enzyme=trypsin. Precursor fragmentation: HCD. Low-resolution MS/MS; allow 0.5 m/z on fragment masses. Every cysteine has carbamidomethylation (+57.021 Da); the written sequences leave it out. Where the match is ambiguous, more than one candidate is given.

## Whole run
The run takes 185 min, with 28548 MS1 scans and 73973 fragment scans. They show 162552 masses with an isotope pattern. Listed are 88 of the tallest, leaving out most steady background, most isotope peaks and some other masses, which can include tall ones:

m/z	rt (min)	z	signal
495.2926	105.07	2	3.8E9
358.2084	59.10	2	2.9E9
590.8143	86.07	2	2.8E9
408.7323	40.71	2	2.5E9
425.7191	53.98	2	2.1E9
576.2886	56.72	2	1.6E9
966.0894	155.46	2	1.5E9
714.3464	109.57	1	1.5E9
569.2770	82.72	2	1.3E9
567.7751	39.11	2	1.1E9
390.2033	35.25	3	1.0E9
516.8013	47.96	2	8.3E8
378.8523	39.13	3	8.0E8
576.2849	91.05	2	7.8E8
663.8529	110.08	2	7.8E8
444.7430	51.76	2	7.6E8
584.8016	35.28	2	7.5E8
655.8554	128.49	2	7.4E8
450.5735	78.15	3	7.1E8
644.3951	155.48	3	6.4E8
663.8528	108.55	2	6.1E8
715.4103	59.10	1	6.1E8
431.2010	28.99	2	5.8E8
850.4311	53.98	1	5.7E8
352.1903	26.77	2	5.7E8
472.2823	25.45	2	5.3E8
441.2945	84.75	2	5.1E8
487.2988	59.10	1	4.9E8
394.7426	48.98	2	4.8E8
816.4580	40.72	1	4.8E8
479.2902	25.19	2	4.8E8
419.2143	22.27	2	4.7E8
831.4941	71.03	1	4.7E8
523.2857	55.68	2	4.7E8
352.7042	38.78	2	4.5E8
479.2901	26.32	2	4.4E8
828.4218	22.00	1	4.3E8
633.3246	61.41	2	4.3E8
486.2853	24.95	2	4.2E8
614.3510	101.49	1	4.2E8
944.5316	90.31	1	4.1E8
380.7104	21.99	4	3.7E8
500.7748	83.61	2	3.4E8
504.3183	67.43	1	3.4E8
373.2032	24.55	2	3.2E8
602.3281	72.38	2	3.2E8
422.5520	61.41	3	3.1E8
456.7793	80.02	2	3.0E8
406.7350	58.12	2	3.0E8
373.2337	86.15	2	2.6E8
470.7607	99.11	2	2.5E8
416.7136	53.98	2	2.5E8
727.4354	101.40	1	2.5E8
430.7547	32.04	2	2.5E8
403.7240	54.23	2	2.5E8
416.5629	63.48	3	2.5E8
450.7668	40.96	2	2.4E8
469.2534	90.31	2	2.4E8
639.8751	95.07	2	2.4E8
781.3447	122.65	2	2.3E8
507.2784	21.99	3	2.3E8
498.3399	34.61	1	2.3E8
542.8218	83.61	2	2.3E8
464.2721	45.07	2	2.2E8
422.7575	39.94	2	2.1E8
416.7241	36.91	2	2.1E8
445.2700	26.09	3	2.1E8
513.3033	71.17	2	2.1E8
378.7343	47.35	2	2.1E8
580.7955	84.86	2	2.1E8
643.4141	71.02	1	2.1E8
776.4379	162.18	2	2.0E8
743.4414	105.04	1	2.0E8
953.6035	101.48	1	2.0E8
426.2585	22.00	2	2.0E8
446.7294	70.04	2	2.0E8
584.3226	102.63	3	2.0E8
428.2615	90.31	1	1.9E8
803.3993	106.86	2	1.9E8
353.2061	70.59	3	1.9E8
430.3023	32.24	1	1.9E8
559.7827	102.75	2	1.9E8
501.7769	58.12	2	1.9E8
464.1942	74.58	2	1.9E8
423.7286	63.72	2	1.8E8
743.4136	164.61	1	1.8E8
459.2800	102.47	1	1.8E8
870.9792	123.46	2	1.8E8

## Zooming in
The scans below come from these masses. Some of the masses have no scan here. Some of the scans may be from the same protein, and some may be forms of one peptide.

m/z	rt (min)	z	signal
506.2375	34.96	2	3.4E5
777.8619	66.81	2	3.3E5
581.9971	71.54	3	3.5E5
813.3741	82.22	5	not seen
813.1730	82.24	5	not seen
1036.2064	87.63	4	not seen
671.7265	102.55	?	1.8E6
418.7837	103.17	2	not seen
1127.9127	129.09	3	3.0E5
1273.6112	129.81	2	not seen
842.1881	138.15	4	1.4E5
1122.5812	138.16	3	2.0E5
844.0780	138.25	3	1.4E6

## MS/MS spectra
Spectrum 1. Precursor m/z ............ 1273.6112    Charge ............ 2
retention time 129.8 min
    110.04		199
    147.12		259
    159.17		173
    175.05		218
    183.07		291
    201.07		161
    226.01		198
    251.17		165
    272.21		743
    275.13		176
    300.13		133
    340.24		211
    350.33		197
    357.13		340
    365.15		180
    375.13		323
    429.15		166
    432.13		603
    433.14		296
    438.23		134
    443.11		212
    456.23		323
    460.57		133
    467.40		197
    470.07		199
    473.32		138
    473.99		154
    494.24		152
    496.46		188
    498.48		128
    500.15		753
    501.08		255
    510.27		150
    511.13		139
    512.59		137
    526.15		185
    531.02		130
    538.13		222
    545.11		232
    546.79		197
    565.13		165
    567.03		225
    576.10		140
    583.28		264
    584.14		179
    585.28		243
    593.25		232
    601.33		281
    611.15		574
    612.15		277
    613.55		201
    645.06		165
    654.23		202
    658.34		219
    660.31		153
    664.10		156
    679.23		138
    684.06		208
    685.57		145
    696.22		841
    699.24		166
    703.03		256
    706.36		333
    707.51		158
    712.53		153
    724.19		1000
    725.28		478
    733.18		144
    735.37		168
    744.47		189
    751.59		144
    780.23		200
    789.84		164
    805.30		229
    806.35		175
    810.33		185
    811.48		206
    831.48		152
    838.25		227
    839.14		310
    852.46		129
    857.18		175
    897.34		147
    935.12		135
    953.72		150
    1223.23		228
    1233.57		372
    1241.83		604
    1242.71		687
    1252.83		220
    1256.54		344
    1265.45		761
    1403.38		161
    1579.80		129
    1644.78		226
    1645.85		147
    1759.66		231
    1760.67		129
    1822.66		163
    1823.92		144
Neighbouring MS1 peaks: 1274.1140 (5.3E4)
Peaks accounted for:
  110.04 immonium H
  175.05 y1
  272.21 y2
  357.13 b4-H2O
  375.13 b4
  432.13 y3
  456.23 b5-H2O
  473.99 b5
  545.11 y4
  583.28 a6
  593.25 b6-H2O
  611.15 b6
  612.15 b6 isotope
  658.34 y5
  696.22 a7 or y11-H2O^2
  706.36 b7-H2O
  707.51 b7-H2O isotope
  724.19 b7
  725.28 b7 isotope
  805.30 y6
  810.33 a8
  838.25 b8
  1233.57 b12-H2O
  1265.45 parent-NH3^2
  1579.80 y13
  1822.66 y15
Peptide call: DTGTVHLNELGNTQNFM[+15.9949]LLCPR, probability 0.99

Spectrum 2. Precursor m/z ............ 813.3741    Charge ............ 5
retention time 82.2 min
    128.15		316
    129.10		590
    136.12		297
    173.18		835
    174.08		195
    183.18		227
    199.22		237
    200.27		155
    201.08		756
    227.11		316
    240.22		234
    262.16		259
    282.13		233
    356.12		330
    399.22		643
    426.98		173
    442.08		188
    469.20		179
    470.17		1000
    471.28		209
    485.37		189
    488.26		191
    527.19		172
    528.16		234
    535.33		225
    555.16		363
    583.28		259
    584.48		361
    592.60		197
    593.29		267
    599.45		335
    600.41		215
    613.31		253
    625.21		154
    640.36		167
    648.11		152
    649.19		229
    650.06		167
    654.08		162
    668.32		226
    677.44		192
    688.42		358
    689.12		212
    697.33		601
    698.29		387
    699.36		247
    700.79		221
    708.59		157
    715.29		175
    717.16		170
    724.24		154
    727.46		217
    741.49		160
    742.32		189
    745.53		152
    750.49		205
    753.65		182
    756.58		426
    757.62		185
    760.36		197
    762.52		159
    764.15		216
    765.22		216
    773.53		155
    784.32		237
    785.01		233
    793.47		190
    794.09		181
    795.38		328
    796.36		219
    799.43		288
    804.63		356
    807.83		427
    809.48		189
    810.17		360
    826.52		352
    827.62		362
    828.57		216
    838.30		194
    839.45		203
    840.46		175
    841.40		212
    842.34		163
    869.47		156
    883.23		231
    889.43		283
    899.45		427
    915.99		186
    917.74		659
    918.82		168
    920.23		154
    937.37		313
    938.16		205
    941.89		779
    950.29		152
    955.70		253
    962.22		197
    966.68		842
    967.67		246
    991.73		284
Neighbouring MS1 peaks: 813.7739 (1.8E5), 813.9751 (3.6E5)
Peaks accounted for:
  173.18 a2
  201.08 b2
  262.16 y2
  282.13 b3-H2O
  399.22 y3
  470.17 y4
  471.28 y4 isotope
  583.28 y5
  697.33 y6
  756.58 y19^3
  826.52 y7
  917.74 y23^3
Peptide call: VTVSSDHEEVDNPEEKPEEEKEEVIDDQENLAHSR as its M+1 isotope, probability 0.95

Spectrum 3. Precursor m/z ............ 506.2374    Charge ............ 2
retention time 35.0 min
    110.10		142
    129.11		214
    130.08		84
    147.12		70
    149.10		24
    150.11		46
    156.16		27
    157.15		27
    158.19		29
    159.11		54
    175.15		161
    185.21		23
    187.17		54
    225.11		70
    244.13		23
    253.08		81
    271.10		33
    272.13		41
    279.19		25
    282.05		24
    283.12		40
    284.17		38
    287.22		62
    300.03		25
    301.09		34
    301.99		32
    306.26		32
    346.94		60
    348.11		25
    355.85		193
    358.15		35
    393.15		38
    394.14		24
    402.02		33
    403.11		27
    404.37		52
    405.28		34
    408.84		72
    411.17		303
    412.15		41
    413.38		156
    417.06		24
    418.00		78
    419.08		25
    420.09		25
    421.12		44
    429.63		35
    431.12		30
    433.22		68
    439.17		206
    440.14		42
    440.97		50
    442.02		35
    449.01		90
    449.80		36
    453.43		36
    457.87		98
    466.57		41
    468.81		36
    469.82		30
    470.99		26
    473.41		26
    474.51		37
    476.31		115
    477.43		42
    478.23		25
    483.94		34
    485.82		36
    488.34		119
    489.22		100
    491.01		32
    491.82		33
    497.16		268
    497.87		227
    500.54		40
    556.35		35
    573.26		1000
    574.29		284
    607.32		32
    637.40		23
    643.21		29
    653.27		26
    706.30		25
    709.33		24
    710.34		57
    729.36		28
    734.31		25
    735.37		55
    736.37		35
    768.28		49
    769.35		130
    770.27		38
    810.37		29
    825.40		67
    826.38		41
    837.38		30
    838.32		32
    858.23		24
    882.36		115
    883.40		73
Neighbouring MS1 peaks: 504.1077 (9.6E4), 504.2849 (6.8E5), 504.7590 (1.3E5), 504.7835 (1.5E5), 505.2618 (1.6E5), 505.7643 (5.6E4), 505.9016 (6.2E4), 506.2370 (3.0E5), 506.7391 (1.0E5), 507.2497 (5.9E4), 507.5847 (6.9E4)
Peaks accounted for:
  110.10 immonium H
  159.11 a2
  175.15 y1
  187.17 b2
  306.26 y2
  355.85 y6^2
  411.17 a4
  413.38 y7^2
  421.12 b4-H2O
  439.17 b4
  440.14 b4 isotope
  476.31 y4
  477.43 y4 isotope
  497.16 parent-H2O^2
  573.26 y5
  574.29 y5 isotope
  607.32 b6
  706.30 b7
  710.34 y6
  825.40 y7
  826.38 y7 isotope
  837.38 b8
Peptide call: GEDHPAVMR, probability 0.99

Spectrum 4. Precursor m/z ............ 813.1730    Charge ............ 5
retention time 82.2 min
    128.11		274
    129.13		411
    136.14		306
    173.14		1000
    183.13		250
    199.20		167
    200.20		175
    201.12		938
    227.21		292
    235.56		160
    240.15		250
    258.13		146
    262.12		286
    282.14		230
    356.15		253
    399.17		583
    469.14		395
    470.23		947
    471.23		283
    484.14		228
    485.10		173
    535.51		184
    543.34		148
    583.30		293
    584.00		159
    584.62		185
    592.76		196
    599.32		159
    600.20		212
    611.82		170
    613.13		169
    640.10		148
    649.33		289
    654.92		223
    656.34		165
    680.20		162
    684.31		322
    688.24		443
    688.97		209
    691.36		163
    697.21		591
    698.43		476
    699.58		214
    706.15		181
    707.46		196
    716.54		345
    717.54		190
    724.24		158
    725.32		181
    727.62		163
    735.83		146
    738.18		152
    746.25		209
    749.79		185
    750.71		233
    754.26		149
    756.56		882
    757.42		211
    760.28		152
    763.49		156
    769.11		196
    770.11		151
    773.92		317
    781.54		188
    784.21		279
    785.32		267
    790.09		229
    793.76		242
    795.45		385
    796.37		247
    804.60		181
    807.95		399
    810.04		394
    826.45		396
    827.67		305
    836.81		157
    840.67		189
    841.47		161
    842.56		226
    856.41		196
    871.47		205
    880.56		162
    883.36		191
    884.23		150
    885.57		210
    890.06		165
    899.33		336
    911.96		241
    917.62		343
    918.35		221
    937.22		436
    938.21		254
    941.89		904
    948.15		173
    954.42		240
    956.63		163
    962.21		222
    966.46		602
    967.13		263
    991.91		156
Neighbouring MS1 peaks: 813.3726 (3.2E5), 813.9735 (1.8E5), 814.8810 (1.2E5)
Peaks accounted for:
  173.14 a2
  183.13 b2-H2O
  201.12 b2
  262.12 y2
  282.14 b3-H2O
  399.17 y3
  470.23 y4
  471.23 y4 isotope
  583.30 y5
  697.21 y6
  756.56 y19^3
  826.45 y7
  917.62 y23^3
  954.42 y8
Peptide call: VTVSSDHEEVDNPEEKPEEEKEEVIDDQENLAHSR, probability 0.99

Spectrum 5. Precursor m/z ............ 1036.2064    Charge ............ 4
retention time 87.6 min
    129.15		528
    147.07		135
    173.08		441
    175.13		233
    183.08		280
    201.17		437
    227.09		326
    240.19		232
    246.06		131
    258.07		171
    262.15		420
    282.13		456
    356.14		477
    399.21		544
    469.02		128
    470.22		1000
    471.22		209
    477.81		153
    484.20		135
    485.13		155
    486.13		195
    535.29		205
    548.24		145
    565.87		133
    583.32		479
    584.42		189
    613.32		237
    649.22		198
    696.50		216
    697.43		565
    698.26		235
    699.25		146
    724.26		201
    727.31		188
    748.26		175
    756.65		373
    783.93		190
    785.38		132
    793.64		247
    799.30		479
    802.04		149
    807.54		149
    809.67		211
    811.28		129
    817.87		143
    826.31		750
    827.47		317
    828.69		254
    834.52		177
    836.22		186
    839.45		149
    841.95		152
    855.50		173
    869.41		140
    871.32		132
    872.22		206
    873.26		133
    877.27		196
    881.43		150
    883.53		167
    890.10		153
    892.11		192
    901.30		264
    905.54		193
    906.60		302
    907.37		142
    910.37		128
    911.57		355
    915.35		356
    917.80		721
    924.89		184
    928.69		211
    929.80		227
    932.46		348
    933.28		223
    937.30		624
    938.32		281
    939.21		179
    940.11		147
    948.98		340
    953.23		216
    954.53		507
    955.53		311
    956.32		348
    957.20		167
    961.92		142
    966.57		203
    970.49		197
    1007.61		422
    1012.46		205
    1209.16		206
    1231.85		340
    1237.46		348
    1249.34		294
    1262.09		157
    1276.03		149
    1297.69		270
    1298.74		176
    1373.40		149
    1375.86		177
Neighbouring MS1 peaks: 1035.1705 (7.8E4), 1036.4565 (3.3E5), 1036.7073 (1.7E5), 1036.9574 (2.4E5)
Peaks accounted for:
  173.08 a2
  175.13 y1
  183.08 b2-H2O
  201.17 b2
  262.15 y2
  399.21 y3
  470.22 y4
  471.22 y4 isotope
  477.81 y8^2
  535.29 y9^2
  583.32 y5
  584.42 y5 isotope
  696.50 b13-H3PO4^2
  697.43 y6
  698.26 y6 isotope
  756.65 y19^3
  799.30 y20^3
  826.31 y7
  827.47 y7 isotope
  892.11 y15^2
  917.80 y23^3
  954.53 y8
  955.53 y8 isotope
  1297.69 y11
  1298.74 y11 isotope
  1375.86 y23^2
Peptide call: VTVSS[+79.9663]DHEEVDNPEEKPEEEKEEVIDDQENLAHSR, probability 0.45; VTVS[+79.9663]SDHEEVDNPEEKPEEEKEEVIDDQENLAHSR, probability 0.40

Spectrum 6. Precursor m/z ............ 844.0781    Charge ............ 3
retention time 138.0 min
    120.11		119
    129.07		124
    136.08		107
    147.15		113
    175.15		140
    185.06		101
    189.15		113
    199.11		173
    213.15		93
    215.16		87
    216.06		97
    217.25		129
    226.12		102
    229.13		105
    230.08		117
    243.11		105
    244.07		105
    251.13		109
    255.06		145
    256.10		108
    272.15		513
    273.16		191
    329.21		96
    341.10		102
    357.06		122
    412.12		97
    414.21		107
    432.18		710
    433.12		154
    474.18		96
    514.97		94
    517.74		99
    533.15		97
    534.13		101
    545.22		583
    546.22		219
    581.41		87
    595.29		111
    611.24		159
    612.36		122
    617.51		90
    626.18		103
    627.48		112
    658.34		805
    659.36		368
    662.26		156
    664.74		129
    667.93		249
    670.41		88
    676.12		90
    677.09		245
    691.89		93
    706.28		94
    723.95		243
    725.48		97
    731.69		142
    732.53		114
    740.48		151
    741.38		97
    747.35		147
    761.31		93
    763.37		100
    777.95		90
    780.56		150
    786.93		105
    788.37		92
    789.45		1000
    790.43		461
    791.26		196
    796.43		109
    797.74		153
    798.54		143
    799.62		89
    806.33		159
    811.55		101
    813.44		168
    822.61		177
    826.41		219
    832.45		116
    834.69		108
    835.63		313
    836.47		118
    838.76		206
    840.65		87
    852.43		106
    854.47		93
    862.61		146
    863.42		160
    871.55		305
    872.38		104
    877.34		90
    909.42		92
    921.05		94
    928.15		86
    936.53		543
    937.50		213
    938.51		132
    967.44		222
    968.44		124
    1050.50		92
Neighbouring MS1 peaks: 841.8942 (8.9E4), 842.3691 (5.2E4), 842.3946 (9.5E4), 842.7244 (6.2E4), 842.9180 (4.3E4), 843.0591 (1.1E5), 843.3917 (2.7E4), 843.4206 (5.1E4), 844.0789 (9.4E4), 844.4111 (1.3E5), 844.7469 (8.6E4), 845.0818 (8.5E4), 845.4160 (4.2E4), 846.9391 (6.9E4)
Compared with scan 1, the neutral mass is about 16.00 Da lighter. Recurring here: that scan's b5, b6, y1, y2, y3, y4 and y5. Shifted by that mass: scan 1's y6 to 789.45.
Peaks accounted for:
  120.11 immonium F
  175.15 y1
  272.15 y2
  414.21 y3-H2O
  432.18 y3
  433.12 y3 isotope
  474.18 b5
  545.22 y4
  546.22 y4 isotope
  611.24 b6
  658.34 y5
  659.36 y5 isotope
  677.09 b13^2
  789.45 y6
  790.43 y6 isotope
  871.55 b16^2
  936.53 y7
  937.50 y7 isotope
  967.44 b9
  968.44 b9 isotope
  1050.50 y8
Peptide call: DTGTVHLNELGNTQNFMLLCPR, probability 0.99

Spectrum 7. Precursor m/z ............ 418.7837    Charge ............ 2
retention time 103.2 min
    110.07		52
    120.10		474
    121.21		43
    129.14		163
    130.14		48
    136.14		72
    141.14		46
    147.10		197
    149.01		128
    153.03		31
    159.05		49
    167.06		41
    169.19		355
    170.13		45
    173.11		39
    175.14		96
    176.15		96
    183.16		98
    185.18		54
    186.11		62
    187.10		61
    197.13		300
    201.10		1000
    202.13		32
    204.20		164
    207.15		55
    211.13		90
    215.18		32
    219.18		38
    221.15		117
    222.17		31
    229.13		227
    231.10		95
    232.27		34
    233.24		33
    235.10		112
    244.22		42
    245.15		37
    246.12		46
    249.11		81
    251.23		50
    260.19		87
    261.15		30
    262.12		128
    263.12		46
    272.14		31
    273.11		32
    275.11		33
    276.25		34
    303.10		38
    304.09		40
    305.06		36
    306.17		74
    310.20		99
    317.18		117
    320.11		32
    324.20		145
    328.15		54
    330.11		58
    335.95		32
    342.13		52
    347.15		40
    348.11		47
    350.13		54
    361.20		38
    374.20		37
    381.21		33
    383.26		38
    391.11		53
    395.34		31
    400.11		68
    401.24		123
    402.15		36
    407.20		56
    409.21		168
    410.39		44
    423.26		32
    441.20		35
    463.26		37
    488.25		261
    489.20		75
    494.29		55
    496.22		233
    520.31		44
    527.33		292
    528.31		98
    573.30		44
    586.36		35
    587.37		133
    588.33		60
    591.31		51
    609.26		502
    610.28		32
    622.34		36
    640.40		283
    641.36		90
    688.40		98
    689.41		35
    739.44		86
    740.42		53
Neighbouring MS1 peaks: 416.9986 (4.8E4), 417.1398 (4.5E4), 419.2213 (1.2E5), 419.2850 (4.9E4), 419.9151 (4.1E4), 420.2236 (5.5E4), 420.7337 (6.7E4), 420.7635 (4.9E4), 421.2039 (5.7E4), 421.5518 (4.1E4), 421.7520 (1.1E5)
Peaks accounted for:
  129.14 y1-H2O
  147.10 y1
  169.19 a2
  186.11 y2-H2O
  197.13 b2
  204.20 y2
  310.20 b3
  317.18 y3
  407.20 b4
  520.31 b5
  527.33 y5
  528.31 y5 isotope
  640.40 y6
  641.36 y6 isotope
  739.44 y7
  740.42 y7 isotope
Peptide call: PVLPLIGK, probability 0.99

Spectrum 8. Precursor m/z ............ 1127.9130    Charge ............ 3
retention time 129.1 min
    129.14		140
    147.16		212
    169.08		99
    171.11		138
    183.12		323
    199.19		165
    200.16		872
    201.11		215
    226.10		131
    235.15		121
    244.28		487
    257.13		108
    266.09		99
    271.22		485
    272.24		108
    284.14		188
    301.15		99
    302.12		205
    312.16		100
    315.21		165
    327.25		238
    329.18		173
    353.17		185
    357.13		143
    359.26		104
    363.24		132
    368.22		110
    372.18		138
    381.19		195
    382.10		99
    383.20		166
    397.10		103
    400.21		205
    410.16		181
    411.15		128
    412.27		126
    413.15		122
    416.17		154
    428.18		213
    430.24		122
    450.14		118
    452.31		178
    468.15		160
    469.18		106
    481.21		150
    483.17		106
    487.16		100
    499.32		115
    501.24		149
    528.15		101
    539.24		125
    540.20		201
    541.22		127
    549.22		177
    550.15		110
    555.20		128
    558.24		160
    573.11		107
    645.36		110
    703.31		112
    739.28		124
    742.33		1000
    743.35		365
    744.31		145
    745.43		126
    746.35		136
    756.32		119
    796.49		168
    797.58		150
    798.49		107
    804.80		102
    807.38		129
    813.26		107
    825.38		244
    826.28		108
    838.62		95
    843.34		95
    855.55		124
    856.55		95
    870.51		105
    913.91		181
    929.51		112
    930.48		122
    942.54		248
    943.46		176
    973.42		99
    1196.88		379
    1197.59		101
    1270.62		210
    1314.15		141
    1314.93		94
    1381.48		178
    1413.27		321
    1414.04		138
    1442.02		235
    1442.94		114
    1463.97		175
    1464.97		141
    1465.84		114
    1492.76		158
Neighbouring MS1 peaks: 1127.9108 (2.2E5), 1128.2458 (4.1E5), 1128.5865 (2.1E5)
Peaks accounted for:
  129.14 y1-H2O
  147.16 y1
  183.12 b2-NH3
  200.16 b2
  244.28 y2
  271.22 b3
  315.21 y3
  383.20 b4-NH3
  400.21 b4
  416.17 y4
  501.24 b5
  558.24 b6
  645.36 y6
  742.33 y7
  743.35 y7 isotope
  756.32 b8
  796.49 y15^2
  825.38 b9-H2O
  826.28 b9-H2O isotope
  843.34 b9
  855.55 y8
  942.54 y9
  943.46 y9 isotope
  973.42 b10-NH3
  1196.88 y23^2
  1463.97 y14
  1464.97 y14 isotope
Peptide call: AQAETGPTSFPSPVSVSM[+15.9949]KPDLPVSLPTQTAPK, probability 0.99

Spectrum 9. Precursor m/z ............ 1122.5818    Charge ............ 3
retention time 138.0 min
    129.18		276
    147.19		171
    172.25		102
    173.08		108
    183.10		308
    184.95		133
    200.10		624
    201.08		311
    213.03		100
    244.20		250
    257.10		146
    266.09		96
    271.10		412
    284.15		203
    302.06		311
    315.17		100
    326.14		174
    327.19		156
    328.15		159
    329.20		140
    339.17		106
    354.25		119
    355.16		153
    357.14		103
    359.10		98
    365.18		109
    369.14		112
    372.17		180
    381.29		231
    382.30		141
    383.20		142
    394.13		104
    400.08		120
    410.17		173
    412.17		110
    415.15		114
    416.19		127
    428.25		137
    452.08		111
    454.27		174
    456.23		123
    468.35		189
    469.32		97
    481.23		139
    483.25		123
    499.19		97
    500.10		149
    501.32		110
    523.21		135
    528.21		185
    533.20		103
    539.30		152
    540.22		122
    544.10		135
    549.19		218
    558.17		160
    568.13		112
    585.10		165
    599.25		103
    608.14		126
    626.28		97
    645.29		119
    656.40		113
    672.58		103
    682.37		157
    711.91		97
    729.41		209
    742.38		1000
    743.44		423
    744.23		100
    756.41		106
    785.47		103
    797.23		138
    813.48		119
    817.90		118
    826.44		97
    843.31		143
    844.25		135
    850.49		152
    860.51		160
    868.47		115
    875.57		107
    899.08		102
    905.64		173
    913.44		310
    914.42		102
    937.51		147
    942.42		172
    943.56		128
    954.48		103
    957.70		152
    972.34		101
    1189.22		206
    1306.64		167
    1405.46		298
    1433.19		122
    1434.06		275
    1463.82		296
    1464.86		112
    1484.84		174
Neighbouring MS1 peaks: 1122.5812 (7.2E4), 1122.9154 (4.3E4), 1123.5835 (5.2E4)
Compared with scan 8, this peptide measures about 15.99 Da lighter. Recurring here: scan 8's b9, y1, y2, y3, y4, y6, y7 and y14.
Peaks accounted for:
  147.19 y1
  183.10 b2-NH3
  200.10 b2
  244.20 y2
  271.10 b3
  315.17 y3
  372.17 a4 or y7^2
  383.20 b4-NH3
  416.19 y4
  428.25 y8^2
  483.25 b5-H2O
  558.17 b6
  645.29 y6
  742.38 y7
  743.44 y7 isotope
  756.41 b8
  843.31 b9
  905.64 y17^2
  1433.19 y28^2
  1463.82 y14
  1464.86 y14 isotope
Peptide call: AQAETGPTSFPSPVSVSMKPDLPVSLPTQTAPK, probability 0.99

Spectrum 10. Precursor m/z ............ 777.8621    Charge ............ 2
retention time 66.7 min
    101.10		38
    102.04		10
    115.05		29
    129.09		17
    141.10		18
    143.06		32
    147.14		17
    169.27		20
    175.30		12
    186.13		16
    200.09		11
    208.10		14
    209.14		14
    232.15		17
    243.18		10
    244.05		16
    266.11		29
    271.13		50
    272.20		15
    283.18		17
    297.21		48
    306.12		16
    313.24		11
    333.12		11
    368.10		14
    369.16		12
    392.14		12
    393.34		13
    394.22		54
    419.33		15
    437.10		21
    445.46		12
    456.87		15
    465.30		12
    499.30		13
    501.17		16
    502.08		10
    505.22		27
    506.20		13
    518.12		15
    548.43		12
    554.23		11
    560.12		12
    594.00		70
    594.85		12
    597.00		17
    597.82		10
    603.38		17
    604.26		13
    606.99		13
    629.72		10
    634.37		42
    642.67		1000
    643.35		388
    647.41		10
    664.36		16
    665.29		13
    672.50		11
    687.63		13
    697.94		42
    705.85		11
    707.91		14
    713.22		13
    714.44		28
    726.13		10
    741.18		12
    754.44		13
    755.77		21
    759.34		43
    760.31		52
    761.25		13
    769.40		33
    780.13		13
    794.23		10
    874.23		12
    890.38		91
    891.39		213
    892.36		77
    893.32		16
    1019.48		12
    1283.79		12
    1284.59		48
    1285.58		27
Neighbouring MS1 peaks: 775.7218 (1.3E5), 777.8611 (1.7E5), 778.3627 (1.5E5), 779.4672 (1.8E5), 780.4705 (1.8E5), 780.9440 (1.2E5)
Peaks accounted for:
  115.05 a2
  143.06 b2
  271.13 b3
  505.22 y4
  634.37 y5
  642.67 y11^2
  891.39 y7
  892.36 y7 isotope
  1284.59 y11
  1285.58 y11 isotope
Peptide call: AAQPPAQPCQ[+0.9840]LCGR, probability 0.95

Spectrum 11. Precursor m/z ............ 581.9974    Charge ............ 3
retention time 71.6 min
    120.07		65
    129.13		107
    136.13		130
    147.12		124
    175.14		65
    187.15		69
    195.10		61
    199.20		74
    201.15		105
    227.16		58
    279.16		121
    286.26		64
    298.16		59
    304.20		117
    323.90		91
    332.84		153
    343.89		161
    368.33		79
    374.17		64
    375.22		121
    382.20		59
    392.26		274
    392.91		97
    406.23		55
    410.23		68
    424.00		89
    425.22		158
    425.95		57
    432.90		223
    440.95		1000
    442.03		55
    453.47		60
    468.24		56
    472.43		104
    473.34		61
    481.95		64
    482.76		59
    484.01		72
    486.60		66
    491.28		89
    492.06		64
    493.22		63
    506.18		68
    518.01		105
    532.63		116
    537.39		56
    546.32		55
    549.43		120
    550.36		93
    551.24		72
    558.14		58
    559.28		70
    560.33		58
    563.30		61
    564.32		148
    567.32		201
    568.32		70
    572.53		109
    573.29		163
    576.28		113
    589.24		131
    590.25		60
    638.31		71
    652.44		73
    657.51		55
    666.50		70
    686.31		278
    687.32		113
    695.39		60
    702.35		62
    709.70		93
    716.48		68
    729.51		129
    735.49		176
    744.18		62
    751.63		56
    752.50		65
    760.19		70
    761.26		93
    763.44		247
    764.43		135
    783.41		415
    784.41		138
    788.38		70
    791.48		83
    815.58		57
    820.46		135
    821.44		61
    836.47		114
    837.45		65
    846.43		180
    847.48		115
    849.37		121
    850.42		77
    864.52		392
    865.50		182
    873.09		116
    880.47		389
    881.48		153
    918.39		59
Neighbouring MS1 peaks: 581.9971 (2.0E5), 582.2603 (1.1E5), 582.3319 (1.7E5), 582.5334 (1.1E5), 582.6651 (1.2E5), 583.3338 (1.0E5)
Peaks accounted for:
  129.13 y1-H2O
  147.12 y1
  332.84 b6^2
  343.89 y7^2
  392.26 y8^2
  432.90 b8^2
  440.95 y9^2
  472.43 b9-H2O^2
  491.28 y10^2
  567.32 b5
  568.32 b5 isotope
  576.28 parent-H2O^3
  589.24 y6
  590.25 y6 isotope
  686.31 y7
  687.32 y7 isotope
  735.49 a7
  763.44 b7
  764.43 b7 isotope
  783.41 y8
  784.41 y8 isotope
  864.52 b8
  865.50 b8 isotope
  880.47 y9
  881.48 y9 isotope
Peptide call: LRPLSPVTPPPPNSGSK, probability 0.99

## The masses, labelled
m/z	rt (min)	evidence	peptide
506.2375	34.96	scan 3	GEDHPAVMR
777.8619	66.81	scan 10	AAQPPAQPCQ[+0.9840]LCGR
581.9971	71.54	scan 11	LRPLSPVTPPPPNSGSK
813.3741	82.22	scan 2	VTVSSDHEEVDNPEEKPEEEKEEVIDDQENLAHSR as its M+1 isotope
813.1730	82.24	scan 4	VTVSSDHEEVDNPEEKPEEEKEEVIDDQENLAHSR
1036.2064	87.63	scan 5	VTVSS[+79.9663]DHEEVDNPEEKPEEEKEEVIDDQENLAHSR (site uncertain)
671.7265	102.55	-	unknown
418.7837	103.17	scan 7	PVLPLIGK
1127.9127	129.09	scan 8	AQAETGPTSFPSPVSVSM[+15.9949]KPDLPVSLPTQTAPK
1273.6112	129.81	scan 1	DTGTVHLNELGNTQNFM[+15.9949]LLCPR
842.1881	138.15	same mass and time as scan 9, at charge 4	AQAETGPTSFPSPVSVSMKPDLPVSLPTQTAPK
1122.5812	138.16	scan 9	AQAETGPTSFPSPVSVSMKPDLPVSLPTQTAPK
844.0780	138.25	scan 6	DTGTVHLNELGNTQNFMLLCPR